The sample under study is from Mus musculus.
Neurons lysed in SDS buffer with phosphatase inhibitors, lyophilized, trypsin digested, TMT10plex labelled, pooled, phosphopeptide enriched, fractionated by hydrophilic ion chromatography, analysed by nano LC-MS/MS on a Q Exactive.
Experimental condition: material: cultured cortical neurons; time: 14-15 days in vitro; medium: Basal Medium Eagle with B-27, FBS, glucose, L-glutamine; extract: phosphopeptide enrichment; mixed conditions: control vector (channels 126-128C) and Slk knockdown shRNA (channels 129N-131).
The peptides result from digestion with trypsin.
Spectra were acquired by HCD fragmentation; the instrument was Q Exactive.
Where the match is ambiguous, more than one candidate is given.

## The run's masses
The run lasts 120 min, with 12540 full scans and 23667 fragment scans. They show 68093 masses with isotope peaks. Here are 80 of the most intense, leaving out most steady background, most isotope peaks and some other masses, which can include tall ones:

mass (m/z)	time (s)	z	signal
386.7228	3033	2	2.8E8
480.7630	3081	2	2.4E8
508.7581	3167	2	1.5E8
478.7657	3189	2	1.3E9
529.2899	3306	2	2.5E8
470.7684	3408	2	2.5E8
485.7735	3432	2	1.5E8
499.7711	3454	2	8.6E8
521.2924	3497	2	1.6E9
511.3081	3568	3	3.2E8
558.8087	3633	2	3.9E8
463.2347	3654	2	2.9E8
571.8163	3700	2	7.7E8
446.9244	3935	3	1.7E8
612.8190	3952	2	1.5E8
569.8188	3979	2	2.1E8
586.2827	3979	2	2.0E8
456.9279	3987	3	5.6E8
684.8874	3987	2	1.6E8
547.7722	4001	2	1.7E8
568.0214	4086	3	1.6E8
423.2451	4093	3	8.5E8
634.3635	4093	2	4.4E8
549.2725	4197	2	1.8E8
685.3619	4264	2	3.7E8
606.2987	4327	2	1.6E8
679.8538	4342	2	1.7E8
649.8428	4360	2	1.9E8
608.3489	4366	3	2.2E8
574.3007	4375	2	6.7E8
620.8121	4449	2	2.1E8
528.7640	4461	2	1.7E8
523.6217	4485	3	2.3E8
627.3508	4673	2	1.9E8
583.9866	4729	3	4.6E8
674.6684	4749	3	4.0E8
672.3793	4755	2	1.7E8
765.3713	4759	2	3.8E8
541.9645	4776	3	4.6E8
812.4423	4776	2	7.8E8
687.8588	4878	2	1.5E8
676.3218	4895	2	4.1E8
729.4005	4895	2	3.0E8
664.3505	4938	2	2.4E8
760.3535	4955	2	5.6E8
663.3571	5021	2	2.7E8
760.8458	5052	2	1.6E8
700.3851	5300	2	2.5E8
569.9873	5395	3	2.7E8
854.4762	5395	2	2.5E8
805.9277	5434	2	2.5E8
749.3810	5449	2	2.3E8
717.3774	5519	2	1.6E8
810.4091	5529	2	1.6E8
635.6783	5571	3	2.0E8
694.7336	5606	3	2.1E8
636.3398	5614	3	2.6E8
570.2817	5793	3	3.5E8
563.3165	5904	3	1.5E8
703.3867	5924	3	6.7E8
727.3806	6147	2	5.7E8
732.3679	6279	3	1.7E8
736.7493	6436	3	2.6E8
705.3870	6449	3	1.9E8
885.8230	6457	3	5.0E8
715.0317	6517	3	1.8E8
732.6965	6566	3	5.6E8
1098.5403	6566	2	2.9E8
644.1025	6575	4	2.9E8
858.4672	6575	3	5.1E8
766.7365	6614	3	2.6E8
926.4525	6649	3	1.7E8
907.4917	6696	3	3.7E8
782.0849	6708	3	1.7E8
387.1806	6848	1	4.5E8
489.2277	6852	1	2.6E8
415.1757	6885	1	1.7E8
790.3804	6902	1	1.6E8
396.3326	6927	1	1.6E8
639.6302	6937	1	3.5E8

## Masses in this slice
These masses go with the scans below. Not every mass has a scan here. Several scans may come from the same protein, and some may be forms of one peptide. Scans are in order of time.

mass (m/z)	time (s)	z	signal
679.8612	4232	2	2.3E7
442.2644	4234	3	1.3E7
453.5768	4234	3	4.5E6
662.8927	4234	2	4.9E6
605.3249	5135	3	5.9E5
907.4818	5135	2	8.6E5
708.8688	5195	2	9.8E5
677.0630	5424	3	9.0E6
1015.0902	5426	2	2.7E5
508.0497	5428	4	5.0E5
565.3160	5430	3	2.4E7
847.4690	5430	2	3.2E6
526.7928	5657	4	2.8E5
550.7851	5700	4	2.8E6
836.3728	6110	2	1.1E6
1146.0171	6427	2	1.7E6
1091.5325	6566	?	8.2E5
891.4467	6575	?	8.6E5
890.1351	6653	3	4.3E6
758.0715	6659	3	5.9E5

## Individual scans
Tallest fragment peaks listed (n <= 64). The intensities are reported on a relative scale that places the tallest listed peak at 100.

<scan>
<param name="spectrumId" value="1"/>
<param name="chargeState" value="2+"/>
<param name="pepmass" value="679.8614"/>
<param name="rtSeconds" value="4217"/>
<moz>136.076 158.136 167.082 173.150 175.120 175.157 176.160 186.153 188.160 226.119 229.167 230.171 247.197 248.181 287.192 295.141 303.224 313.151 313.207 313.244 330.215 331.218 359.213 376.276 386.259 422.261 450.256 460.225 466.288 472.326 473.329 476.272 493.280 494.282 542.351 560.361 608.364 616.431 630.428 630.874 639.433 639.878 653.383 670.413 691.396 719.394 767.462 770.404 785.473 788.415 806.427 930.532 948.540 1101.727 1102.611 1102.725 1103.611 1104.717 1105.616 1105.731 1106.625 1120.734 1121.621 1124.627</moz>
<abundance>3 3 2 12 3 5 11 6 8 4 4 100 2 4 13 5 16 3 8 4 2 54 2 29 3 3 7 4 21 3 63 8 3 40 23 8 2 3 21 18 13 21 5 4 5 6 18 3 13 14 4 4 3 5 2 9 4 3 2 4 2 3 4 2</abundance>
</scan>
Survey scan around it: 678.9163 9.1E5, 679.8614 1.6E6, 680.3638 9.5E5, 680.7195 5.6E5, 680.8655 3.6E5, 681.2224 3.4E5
Potential peptides:
1. [+229.1629]-TYPQS[+79.9663]PK[+229.1629] (99%)
Source protein: MAP7 domain-containing protein 2 (Map7d2, A2AG50)
Identified fragments: 136.076 -> Imm-Y | 226.119 -> internal-PQ | 230.171 -> cleaved tag | 303.224 -> a1 | 331.218 -> b1 | 376.276 -> y1 | 466.288 -> a2 | 473.329 -> y2 | 476.272 -> b2-H2O | 494.282 -> b2 | 542.351 -> y3-H3PO4 | 630.874 -> p-H3PO4++ | 670.413 -> y4-H3PO4 | 691.396 -> a4 | 719.394 -> b4 | 767.462 -> y5-H3PO4 | 788.415 -> b5-H3PO4 | 930.532 -> y6-H3PO4

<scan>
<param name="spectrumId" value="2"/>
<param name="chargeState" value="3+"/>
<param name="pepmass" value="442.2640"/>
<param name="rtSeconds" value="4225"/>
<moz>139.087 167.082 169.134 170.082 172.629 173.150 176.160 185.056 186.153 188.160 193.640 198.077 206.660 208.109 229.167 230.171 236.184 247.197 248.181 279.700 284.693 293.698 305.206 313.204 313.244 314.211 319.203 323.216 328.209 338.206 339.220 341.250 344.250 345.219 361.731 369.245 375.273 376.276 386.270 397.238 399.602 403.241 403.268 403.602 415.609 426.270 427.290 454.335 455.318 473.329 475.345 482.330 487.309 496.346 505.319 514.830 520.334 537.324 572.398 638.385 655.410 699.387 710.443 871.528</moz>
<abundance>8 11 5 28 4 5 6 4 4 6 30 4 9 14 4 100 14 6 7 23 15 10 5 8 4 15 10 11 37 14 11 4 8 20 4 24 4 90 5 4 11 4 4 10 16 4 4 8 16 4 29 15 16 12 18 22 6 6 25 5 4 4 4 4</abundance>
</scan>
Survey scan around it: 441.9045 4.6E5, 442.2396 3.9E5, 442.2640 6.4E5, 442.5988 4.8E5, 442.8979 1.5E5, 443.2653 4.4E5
Potential peptides:
1. [+229.1629]-RLSS[+79.9663]PVK[+229.1629] (55%)
2. [+229.1629]-RLS[+79.9663]SPVK[+229.1629] (40%)
Source protein: MAP7 domain-containing protein 2 (Map7d2, A2AG50)
Identified fragments for the first candidate: 193.640 -> b1++ | 230.171 -> cleaved tag | 284.693 -> b3-H2O++ | 293.698 -> b3++ | 328.209 -> b4-H3PO4++ | 376.276 -> y1 | 386.270 -> b1 | 426.270 -> b6-H3PO4++ | 475.345 -> y2 | 482.330 -> b2-NH3 | 572.398 -> y3 | 655.410 -> b4-H3PO4

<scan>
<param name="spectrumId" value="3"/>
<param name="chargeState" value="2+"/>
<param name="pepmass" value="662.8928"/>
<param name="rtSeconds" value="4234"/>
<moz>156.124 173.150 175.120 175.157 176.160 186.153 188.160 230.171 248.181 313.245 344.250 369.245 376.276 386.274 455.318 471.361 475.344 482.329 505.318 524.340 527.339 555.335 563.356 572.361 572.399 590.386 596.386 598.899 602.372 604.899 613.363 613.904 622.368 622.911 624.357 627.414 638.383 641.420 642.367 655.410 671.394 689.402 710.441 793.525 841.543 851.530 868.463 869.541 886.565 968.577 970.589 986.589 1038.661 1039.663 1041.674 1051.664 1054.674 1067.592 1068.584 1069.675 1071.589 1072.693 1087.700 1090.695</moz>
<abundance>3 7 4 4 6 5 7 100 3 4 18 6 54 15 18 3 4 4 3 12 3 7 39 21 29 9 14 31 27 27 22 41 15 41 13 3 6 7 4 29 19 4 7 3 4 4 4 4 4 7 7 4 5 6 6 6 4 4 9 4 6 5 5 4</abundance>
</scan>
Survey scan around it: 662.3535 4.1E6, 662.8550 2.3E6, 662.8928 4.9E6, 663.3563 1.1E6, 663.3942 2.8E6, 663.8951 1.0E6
Potential peptides:
1. [+229.1629]-RLSS[+79.9663]PVK[+229.1629] (85%)
2. [+229.1629]-RLS[+79.9663]SPVK[+229.1629] (15%)
Source protein: MAP7 domain-containing protein 2 (Map7d2, A2AG50)
Identified fragments for the first candidate: 230.171 -> cleaved tag | 376.276 -> y1 | 386.274 -> b1 | 471.361 -> a2 | 475.344 -> y2 | 482.329 -> b2-NH3 | 572.399 -> y3 | 613.904 -> p-H3PO4++ | 641.420 -> y4-H3PO4 | 655.410 -> b4-H3PO4 | 841.543 -> y6-H3PO4 | 851.530 -> b6-H3PO4

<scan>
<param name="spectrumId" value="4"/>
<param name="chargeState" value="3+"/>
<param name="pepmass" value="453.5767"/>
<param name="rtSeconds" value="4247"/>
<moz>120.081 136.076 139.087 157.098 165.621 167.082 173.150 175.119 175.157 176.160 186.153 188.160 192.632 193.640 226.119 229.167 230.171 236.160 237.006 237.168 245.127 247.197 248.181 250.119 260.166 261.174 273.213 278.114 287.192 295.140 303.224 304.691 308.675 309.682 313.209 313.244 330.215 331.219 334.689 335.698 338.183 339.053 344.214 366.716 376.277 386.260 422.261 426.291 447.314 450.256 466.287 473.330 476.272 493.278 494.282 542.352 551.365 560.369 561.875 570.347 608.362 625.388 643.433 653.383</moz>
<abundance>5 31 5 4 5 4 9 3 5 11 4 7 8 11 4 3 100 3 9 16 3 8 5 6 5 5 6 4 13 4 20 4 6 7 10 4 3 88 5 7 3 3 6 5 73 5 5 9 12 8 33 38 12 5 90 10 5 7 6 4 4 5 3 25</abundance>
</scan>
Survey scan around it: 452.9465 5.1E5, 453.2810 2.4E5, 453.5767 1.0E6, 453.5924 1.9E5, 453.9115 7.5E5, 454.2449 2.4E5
Same neutral mass as scan 1, at another charge. Shared peaks include scan 1's b1, b2, y1 and y2.
Potential peptides:
1. [+229.1629]-TYPQS[+79.9663]PK[+229.1629] (95%)
Source protein: MAP7 domain-containing protein 2 (Map7d2, A2AG50)
Identified fragments: 136.076 -> Imm-Y | 226.119 -> internal-PQ | 230.171 -> cleaved tag | 237.168 -> y2++ | 303.224 -> a1 | 331.219 -> b1 | 376.277 -> y1 | 466.287 -> a2 | 473.330 -> y2 | 476.272 -> b2-H2O | 494.282 -> b2 | 542.352 -> y3-H3PO4

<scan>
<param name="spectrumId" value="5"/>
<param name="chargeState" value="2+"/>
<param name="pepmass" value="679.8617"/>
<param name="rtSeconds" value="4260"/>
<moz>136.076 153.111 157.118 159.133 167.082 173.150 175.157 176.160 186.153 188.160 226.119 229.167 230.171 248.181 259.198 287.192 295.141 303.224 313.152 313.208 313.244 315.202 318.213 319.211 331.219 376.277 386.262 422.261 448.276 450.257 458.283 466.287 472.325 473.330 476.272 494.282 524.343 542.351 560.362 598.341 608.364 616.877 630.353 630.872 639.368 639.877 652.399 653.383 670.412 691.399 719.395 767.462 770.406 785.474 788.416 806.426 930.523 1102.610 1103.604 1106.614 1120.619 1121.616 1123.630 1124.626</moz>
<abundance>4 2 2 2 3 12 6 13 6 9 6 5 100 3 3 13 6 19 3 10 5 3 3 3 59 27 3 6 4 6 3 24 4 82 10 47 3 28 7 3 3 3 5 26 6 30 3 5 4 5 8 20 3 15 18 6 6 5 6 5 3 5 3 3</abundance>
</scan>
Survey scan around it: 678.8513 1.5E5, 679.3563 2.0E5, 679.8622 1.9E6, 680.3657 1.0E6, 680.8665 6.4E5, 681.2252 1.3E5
The same neutral mass as scan 4, at another charge and at about the same time. The peaks in common include scan 4's b1, b2, y1 and y2.
Potential peptides:
1. [+229.1629]-TYPQS[+79.9663]PK[+229.1629] (99%)
Source protein: MAP7 domain-containing protein 2 (Map7d2, A2AG50)
Identified fragments: 136.076 -> Imm-Y | 226.119 -> internal-PQ | 230.171 -> cleaved tag | 303.224 -> a1 | 331.219 -> b1 | 376.277 -> y1 | 466.287 -> a2 | 473.330 -> y2 | 476.272 -> b2-H2O | 494.282 -> b2 | 542.351 -> y3-H3PO4 | 630.872 -> p-H3PO4++ | 670.412 -> y4-H3PO4 | 691.399 -> a4 | 719.395 -> b4 | 767.462 -> y5-H3PO4 | 788.416 -> b5-H3PO4 | 930.523 -> y6-H3PO4

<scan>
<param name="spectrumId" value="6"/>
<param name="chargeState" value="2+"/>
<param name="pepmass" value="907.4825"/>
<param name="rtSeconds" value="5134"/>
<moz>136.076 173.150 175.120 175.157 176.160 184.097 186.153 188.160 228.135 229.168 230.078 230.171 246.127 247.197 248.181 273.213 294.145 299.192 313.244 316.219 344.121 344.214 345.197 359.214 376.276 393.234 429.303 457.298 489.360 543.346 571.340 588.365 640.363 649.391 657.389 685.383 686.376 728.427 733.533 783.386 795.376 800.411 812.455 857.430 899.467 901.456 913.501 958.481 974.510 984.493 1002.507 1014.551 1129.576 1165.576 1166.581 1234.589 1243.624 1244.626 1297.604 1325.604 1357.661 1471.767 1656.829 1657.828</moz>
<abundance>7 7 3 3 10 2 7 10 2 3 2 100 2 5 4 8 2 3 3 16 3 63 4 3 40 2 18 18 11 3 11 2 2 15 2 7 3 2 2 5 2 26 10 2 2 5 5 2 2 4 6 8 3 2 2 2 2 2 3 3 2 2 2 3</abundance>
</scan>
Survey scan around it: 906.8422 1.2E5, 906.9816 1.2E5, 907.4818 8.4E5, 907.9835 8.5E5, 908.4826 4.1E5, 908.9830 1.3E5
Potential peptides:
1. [+229.1629]-NINNDTTYC[+57.0215]IK[+229.1629] (99%)
Source protein: Endoribonuclease LACTB2 (Lactb2, Q99KR3)
Identified fragments: 136.076 -> Imm-Y | 228.135 -> internal-IN | 230.078 -> internal-ND | 230.171 -> cleaved tag | 316.219 -> a1 | 344.121 -> internal-NND | 344.214 -> b1 | 376.276 -> y1 | 429.303 -> a2 | 457.298 -> b2 | 489.360 -> y2 | 543.346 -> a3 | 571.340 -> b3 | 649.391 -> y3 | 657.389 -> a4 | 685.383 -> b4 | 783.386 -> b5-NH3 | 800.411 -> b5 | 812.455 -> y4 | 901.456 -> b6 | 913.501 -> y5 | 974.510 -> a7 | 984.493 -> b7-H2O | 1002.507 -> b7 | 1014.551 -> y6 | 1129.576 -> y7 | 1165.576 -> b8 | 1166.581 -> b8 iso1 | 1243.624 -> y8 | 1244.626 -> y8 iso1 | 1297.604 -> a9 | 1325.604 -> b9 | 1357.661 -> y9

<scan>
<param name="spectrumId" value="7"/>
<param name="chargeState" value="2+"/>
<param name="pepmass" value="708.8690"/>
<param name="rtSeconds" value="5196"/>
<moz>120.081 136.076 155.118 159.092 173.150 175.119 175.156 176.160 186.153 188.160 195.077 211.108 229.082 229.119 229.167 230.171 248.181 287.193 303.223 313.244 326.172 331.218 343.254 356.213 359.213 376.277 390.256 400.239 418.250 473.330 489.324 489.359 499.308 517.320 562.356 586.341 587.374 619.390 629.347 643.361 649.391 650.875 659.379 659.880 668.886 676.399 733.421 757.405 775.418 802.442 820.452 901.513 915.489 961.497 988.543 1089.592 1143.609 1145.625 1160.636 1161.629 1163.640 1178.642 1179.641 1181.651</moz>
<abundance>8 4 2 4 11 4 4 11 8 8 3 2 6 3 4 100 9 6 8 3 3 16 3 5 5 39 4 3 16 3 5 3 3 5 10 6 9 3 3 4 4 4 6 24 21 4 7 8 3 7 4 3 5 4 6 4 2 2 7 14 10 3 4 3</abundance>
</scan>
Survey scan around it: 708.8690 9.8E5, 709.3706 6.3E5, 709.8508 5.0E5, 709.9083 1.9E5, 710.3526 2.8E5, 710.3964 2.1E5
Potential peptides:
1. [+229.1629]-TSVS[+79.9663]GNWK[+229.1629] (99%)
Source protein: Synapsin-1 (Syn1, O88935)
Identified fragments: 159.092 -> Imm-W | 230.171 -> cleaved tag | 303.223 -> a1 | 331.218 -> b1 | 376.277 -> y1 | 390.256 -> a2 | 400.239 -> b2-H2O | 418.250 -> b2 | 489.324 -> a3 | 499.308 -> b3-H2O | 517.320 -> b3 | 562.356 -> y2 | 586.341 -> b4-H3PO4 | 643.361 -> b5-H3PO4 | 659.379 -> y3-NH3 | 659.880 -> p-H3PO4++ | 676.399 -> y3 | 733.421 -> y4 | 757.405 -> b6-H3PO4 | 802.442 -> y5-H3PO4 | 901.513 -> y6-H3PO4 | 988.543 -> y7-H3PO4

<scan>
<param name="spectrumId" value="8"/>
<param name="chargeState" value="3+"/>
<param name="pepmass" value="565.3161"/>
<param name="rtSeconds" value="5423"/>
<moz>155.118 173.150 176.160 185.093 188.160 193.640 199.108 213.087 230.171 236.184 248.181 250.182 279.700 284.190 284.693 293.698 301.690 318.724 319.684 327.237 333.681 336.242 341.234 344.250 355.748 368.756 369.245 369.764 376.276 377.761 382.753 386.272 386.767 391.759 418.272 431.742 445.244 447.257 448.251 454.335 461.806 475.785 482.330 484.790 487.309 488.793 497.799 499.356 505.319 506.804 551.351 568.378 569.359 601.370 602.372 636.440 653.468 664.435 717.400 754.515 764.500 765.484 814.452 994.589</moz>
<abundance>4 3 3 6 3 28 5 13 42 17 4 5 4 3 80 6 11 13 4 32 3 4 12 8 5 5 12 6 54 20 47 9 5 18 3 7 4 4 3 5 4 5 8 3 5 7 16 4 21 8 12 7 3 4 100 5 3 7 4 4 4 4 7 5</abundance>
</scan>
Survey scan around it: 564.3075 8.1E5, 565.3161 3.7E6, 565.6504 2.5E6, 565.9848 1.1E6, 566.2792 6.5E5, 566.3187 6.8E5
Potential peptides:
1. [+229.1629]-RLS[+79.9663]LTPDPEK[+229.1629] (90%)
2. [+229.1629]-RLSLT[+79.9663]PDPEK[+229.1629] (5%)
Source protein: FK506-binding protein 15 (Fkbp15, Q6P9Q6)
Identified fragments for the first candidate: 185.093 -> internal-PD-CO | 193.640 -> b1++ | 199.108 -> internal-TP | 213.087 -> internal-PD | 230.171 -> cleaved tag | 250.182 -> b2++ | 284.693 -> b3-H3PO4++ | 301.690 -> y3++ | 333.681 -> b3++ | 341.234 -> b4-H3PO4++ | 376.276 -> y1 | 386.272 -> b1 | 391.759 -> b5-H3PO4++ | 431.742 -> b5-H2O++ | 482.330 -> b2-NH3 | 487.309 -> y2-H2O | 497.799 -> b7-H3PO4++ | 499.356 -> b2 | 505.319 -> y2 | 568.378 -> b3-H3PO4 | 602.372 -> y3 | 717.400 -> y4 | 814.452 -> y5 | 994.589 -> b7-H3PO4

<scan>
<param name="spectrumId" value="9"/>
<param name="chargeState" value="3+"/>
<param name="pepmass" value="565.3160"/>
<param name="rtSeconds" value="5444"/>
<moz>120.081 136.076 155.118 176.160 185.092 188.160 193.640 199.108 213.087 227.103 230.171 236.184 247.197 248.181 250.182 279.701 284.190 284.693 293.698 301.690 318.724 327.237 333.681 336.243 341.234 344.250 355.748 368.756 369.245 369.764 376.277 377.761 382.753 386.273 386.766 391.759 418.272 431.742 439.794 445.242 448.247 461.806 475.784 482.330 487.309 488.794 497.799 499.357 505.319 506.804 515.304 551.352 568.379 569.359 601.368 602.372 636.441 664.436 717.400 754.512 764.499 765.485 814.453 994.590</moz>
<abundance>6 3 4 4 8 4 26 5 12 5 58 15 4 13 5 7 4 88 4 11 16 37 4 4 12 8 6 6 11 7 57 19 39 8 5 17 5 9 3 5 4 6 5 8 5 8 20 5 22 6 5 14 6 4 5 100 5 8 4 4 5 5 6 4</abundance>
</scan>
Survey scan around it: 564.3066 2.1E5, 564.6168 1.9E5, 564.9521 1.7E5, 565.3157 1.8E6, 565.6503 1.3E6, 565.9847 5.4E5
Same precursor as scan 8 and at about the same time. The peaks in common include scan 8's b2++, b3++, y1, y2, y3, y3++, y4 and y5.
Potential peptides:
1. [+229.1629]-RLS[+79.9663]LTPDPEK[+229.1629] (95%)
Source protein: FK506-binding protein 15 (Fkbp15, Q6P9Q6)
Identified fragments: 185.092 -> internal-PD-CO | 193.640 -> b1++ | 199.108 -> internal-TP | 213.087 -> internal-PD | 227.103 -> internal-PE | 230.171 -> cleaved tag | 250.182 -> b2++ | 284.693 -> b3-H3PO4++ | 301.690 -> y3++ | 333.681 -> b3++ | 341.234 -> b4-H3PO4++ | 376.277 -> y1 | 386.273 -> b1 | 391.759 -> b5-H3PO4++ | 431.742 -> b5-H2O++ | 482.330 -> b2-NH3 | 487.309 -> y2-H2O | 497.799 -> b7-H3PO4++ | 499.357 -> b2 | 505.319 -> y2 | 568.379 -> b3-H3PO4 | 602.372 -> y3 | 717.400 -> y4 | 814.453 -> y5 | 994.590 -> b7-H3PO4

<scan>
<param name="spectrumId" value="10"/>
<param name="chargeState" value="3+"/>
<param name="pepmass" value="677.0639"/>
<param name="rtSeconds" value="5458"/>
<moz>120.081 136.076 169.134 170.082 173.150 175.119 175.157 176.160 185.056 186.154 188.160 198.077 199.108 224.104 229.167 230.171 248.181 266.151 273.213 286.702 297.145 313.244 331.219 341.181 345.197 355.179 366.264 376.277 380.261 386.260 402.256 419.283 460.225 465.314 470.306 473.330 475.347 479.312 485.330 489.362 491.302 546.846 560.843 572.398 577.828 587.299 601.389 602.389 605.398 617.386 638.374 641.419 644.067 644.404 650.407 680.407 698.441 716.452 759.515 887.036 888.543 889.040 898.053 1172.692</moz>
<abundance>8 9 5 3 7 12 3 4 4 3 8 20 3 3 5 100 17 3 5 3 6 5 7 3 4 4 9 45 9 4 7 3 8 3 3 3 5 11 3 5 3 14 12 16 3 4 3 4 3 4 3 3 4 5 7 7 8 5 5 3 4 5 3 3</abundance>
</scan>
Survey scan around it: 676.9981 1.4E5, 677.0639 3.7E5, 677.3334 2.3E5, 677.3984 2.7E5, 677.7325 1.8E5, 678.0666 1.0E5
Potential peptides:
1. [+229.1629]-TAK[+229.1629]PTYLGS[+79.9663]PVK[+229.1629] (99%)
Source protein: MAP7 domain-containing protein 2 (Map7d2, A2AG50)
Identified fragments: 136.076 -> Imm-Y | 230.171 -> cleaved tag | 286.702 -> y3++ | 331.219 -> b1 | 376.277 -> y1 | 380.261 -> b3++ | 402.256 -> b2 | 470.306 -> b5-H2O++ | 475.347 -> y2 | 479.312 -> b5++ | 560.843 -> b6++ | 572.398 -> y3 | 617.386 -> b7++ | 641.419 -> y4-H3PO4 | 644.404 -> p-H3PO4+++ | 680.407 -> b9-H3PO4++ | 698.441 -> y5-H3PO4 | 759.515 -> b3 | 1172.692 -> y9-H3PO4

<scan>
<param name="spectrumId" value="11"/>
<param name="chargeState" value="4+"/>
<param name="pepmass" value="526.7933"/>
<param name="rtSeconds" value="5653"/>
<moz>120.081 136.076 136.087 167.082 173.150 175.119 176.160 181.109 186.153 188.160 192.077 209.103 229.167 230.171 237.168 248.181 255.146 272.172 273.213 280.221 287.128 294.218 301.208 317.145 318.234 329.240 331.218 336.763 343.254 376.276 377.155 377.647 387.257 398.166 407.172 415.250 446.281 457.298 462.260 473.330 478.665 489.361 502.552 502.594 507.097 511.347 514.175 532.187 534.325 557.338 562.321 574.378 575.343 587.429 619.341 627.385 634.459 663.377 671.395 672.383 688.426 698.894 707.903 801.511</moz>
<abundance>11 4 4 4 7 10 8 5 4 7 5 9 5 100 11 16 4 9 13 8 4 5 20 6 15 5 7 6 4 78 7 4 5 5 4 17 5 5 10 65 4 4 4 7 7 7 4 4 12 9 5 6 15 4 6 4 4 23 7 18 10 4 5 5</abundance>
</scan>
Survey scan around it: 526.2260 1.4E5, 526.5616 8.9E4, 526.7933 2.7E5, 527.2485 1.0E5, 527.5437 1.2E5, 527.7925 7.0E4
Potential peptides:
1. [+229.1629]-TMLLLSRS[+79.9663]PDAHPK[+229.1629] (80%)
2. [+229.1629]-TMLLLS[+79.9663]RSPDAHPK[+229.1629] (15%)
Source protein: Double-stranded RNA-specific adenosine deaminase (Adar, Q99MU3)
Identified fragments for the first candidate: 230.171 -> cleaved tag | 237.168 -> y2++ | 331.218 -> b1 | 376.276 -> y1 | 462.260 -> b2 | 473.330 -> y2 | 557.338 -> b3-H2O | 575.343 -> b3 | 663.377 -> b10-H3PO4++ | 688.426 -> b4 | 698.894 -> b11-H3PO4++ | 801.511 -> b5

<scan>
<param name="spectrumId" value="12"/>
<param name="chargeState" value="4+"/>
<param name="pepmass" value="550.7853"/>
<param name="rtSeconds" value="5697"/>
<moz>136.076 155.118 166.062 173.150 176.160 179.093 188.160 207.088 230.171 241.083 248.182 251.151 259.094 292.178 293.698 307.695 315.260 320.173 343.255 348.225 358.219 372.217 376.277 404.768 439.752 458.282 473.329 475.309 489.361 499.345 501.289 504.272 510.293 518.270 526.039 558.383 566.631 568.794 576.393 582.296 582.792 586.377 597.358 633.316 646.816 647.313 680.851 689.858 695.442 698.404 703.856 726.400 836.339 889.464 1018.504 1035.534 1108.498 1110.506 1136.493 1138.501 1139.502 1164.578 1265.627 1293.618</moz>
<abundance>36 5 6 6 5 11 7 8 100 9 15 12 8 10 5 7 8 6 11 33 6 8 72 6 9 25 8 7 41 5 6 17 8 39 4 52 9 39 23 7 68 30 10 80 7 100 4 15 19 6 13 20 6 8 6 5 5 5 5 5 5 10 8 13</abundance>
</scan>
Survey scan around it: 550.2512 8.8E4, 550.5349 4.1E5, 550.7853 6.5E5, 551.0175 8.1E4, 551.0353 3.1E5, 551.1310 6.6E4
Potential peptides: no confident match

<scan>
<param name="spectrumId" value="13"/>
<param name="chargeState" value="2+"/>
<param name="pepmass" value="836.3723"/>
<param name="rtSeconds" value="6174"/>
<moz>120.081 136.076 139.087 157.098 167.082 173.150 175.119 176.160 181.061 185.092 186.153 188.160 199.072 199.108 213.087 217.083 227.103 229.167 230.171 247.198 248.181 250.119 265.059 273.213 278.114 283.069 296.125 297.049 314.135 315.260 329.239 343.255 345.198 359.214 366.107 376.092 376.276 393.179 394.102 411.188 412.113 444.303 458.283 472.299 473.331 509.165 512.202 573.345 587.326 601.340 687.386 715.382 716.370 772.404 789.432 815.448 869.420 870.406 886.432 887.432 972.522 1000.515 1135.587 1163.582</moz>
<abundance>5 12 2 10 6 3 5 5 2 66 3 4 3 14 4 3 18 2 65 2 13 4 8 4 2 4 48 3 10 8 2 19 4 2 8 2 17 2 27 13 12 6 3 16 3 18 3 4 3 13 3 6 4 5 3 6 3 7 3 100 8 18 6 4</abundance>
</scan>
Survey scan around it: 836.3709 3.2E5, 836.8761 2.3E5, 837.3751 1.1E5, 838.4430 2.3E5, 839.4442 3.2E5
Potential peptides:
1. [+229.1629]-LEENGDLYPES[+79.9663]P (99%)
Source protein: WD repeat-containing protein 41 (Wdr41, Q3UDP0)
Identified fragments: 136.076 -> Imm-Y | 185.092 -> y2-H3PO4 | 199.108 -> internal-PE-CO | 227.103 -> internal-PE | 230.171 -> cleaved tag | 265.059 -> y2-H2O | 283.069 -> y2 | 297.049 -> internal-ES[+79.9663] | 314.135 -> y3-H3PO4 | 315.260 -> a1 | 343.255 -> b1 | 394.102 -> y3-H2O | 411.188 -> y4-H3PO4 | 412.113 -> y3 | 444.303 -> a2 | 472.299 -> b2 | 509.165 -> y4 | 573.345 -> a3 | 601.340 -> b3 | 687.386 -> a4 | 715.382 -> b4 | 772.404 -> b5 | 869.420 -> b6-H2O | 870.406 -> b6-NH3 | 887.432 -> b6 | 972.522 -> a7 | 1000.515 -> b7 | 1135.587 -> a8 | 1163.582 -> b8

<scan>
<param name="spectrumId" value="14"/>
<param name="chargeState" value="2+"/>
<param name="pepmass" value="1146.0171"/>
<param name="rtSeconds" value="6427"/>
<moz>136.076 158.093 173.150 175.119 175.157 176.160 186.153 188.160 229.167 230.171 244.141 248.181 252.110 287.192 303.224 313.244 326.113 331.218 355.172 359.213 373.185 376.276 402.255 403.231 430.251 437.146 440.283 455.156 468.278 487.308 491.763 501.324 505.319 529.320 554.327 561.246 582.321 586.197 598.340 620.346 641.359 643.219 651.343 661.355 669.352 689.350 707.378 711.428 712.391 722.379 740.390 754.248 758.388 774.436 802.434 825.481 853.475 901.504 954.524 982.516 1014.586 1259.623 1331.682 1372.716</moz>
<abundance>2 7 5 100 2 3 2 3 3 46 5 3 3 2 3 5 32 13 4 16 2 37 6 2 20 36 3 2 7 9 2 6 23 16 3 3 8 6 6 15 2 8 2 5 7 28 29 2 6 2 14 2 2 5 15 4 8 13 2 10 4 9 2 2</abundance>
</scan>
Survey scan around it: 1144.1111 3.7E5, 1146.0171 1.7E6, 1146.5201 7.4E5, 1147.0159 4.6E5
Potential peptides:
1. [+229.1629]-THNSALEYNIFEGMEC[+47.9847]R (90%)
Source protein: Dihydropyrimidinase-related protein 2 (Dpysl2, O08553)
Identified fragments: 136.076 -> Imm-Y | 158.093 -> y1-NH3 | 175.119 -> y1 | 230.171 -> cleaved tag | 252.110 -> internal-HN | 303.224 -> a1 | 326.113 -> y2 | 331.218 -> b1 | 437.146 -> y3-H2O | 440.283 -> a2 | 455.156 -> y3 | 468.278 -> b2 | 554.327 -> a3 | 582.321 -> b3 | 586.197 -> y4 | 641.359 -> a4 | 643.219 -> y5 | 651.343 -> b4-H2O | 669.352 -> b4 | 712.391 -> a5 | 722.379 -> b5-H2O | 740.390 -> b5 | 754.248 -> y6-H2O | 825.481 -> a6 | 853.475 -> b6 | 954.524 -> a7 | 982.516 -> b7 | 1259.623 -> b9 | 1372.716 -> b10

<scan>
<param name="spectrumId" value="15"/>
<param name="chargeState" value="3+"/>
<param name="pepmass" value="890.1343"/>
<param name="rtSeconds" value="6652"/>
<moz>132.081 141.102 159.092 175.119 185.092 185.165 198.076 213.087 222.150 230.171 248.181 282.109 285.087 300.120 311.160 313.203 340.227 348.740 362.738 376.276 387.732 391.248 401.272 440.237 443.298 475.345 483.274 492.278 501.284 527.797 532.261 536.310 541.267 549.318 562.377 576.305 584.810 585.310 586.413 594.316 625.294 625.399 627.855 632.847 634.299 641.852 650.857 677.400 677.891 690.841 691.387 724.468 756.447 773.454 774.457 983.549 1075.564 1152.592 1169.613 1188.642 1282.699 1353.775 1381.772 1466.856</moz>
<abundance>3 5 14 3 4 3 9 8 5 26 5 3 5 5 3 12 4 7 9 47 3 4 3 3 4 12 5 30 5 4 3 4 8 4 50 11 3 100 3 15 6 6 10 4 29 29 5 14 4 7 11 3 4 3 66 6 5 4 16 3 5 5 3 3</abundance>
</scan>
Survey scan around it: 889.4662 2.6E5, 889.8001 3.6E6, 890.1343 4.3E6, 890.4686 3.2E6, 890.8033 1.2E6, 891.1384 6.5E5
Potential peptides:
1. [+229.1629]-GRIS[+79.9663]VGSDADLVIWDPDSVK[+229.1629] picked at isotope +1 (99%)
Source protein: Dihydropyrimidinase-related protein 2 (Dpysl2, O08553)
Identified fragments: 159.092 -> Imm-W | 185.092 -> internal-DP-CO | 213.087 -> internal-DP | 222.150 -> b2++ | 230.171 -> cleaved tag | 282.109 -> internal-PDS-H2O | 300.120 -> internal-PDS | 313.203 -> b4-H3PO4++ | 362.738 -> b5-H3PO4++ | 376.276 -> y1 | 387.732 -> y5++ | 391.248 -> b6-H3PO4++ | 440.237 -> b6++ | 443.298 -> b2 | 475.345 -> y2 | 492.278 -> b8-H3PO4++ | 527.797 -> b9-H3PO4++ | 532.261 -> b8-H2O++ | 541.267 -> b8++ | 562.377 -> y3 | 585.310 -> b10-H3PO4++ | 625.294 -> b10-H2O++ | 625.399 -> b4-H3PO4 | 634.299 -> b10++ | 641.852 -> b11-H3PO4++ | 677.400 -> y4 | 690.841 -> b11++ | 691.387 -> b12-H3PO4++ | 724.468 -> b5-H3PO4 | 756.447 -> y5-H2O | 774.457 -> y5 | 983.549 -> b8-H3PO4 | 1075.564 -> y7 | 1169.613 -> b10-H3PO4 | 1188.642 -> y8 | 1282.699 -> b11-H3PO4 | 1381.772 -> b12-H3PO4

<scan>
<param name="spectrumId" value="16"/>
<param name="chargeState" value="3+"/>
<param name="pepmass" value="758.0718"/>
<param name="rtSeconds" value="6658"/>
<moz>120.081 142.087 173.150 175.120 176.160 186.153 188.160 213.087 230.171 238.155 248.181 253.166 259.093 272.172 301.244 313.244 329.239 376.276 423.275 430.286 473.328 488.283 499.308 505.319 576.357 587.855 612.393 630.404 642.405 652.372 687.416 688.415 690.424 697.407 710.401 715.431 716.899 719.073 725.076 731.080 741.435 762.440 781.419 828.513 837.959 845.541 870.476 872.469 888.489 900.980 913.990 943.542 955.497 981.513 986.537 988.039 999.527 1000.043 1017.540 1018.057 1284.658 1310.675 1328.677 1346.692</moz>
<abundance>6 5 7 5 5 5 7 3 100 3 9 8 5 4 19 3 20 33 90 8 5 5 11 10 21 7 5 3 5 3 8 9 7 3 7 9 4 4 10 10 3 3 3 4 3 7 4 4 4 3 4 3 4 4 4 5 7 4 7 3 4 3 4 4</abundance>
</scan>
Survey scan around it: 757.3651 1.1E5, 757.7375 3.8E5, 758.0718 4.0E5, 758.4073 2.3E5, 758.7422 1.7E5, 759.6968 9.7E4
Potential peptides:
1. [+229.1629]-VTS[+79.9663]LEEELTDLRAEK[+229.1629] picked at isotope +1 (99%)
Source protein: FK506-binding protein 15 (Fkbp15, Q6P9Q6)
Identified fragments: 230.171 -> cleaved tag | 253.166 -> y2++ | 259.093 -> internal-EE | 301.244 -> a1 | 329.239 -> b1 | 376.276 -> y1 | 423.275 -> y5++ | 430.286 -> b2 | 499.308 -> b3-H3PO4 | 505.319 -> y2 | 576.357 -> y3 | 587.855 -> y8++ | 612.393 -> b4-H3PO4 | 652.372 -> y9++ | 715.431 -> y4-NH3 | 716.899 -> y10++ | 725.076 -> p-H3PO4+++ | 741.435 -> b5-H3PO4 | 781.419 -> y11++ | 828.513 -> y5-NH3 | 837.959 -> y12++ | 845.541 -> y5 | 870.476 -> b6-H3PO4 | 872.469 -> y13-H3PO4++ | 943.542 -> y6-NH3 | 999.527 -> b7-H3PO4 | 1328.677 -> b10-H3PO4

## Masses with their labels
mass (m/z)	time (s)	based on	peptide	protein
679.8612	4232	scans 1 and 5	[+229.1629]-TYPQS[+79.9663]PK[+229.1629]	Map7d2
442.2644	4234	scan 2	[+229.1629]-RLSS[+79.9663]PVK[+229.1629] (site uncertain)	Map7d2
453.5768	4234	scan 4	[+229.1629]-TYPQS[+79.9663]PK[+229.1629]	Map7d2
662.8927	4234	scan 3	[+229.1629]-RLSS[+79.9663]PVK[+229.1629] (site uncertain)	Map7d2
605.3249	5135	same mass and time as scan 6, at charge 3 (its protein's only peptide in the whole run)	[+229.1629]-NINNDTTYC[+57.0215]IK[+229.1629]	Lactb2 (rests on one peptide)
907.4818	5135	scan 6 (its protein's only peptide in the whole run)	[+229.1629]-NINNDTTYC[+57.0215]IK[+229.1629]	Lactb2 (rests on one peptide)
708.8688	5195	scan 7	[+229.1629]-TSVS[+79.9663]GNWK[+229.1629]	Syn1
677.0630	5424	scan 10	[+229.1629]-TAK[+229.1629]PTYLGS[+79.9663]PVK[+229.1629]	Map7d2
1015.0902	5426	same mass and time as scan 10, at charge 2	[+229.1629]-TAK[+229.1629]PTYLGS[+79.9663]PVK[+229.1629]	Map7d2
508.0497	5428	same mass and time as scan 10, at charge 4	[+229.1629]-TAK[+229.1629]PTYLGS[+79.9663]PVK[+229.1629]	Map7d2
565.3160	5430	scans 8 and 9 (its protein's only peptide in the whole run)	[+229.1629]-RLS[+79.9663]LTPDPEK[+229.1629]	Fkbp15 (rests on one peptide)
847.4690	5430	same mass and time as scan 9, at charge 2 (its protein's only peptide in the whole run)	[+229.1629]-RLS[+79.9663]LTPDPEK[+229.1629]	Fkbp15 (rests on one peptide)
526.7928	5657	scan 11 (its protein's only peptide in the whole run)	[+229.1629]-TMLLLSRS[+79.9663]PDAHPK[+229.1629] (site uncertain)	Adar (rests on one peptide)
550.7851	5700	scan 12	no label	-
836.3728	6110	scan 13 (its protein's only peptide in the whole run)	[+229.1629]-LEENGDLYPES[+79.9663]P	Wdr41 (rests on one peptide)
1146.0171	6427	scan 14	[+229.1629]-THNSALEYNIFEGMEC[+47.9847]R	Dpysl2
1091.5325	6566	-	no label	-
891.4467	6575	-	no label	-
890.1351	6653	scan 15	[+229.1629]-GRIS[+79.9663]VGSDADLVIWDPDSVK[+229.1629] picked at isotope +1	Dpysl2
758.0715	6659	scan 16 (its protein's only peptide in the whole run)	[+229.1629]-VTS[+79.9663]LEEELTDLRAEK[+229.1629] picked at isotope +1	Fkbp15 (rests on one peptide)

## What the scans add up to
- Scans 1, 2, 3, 4, 5 and 10: 3 peptides of MAP7 domain-containing protein 2 (Map7d2, A2AG50). These scans cover residues 329-335 and 342-360 of its 781 residues.
- Scans 8, 9 and 16: 2 peptides of FK506-binding protein 15 (Fkbp15, Q6P9Q6). These scans cover residues 720-734 and 1089-1098 of its 1216 residues.
- Scans 14 and 15: 2 peptides of Dihydropyrimidinase-related protein 2 (Dpysl2, O08553). These scans cover residues 399-418 and 424-440 of its 572 residues.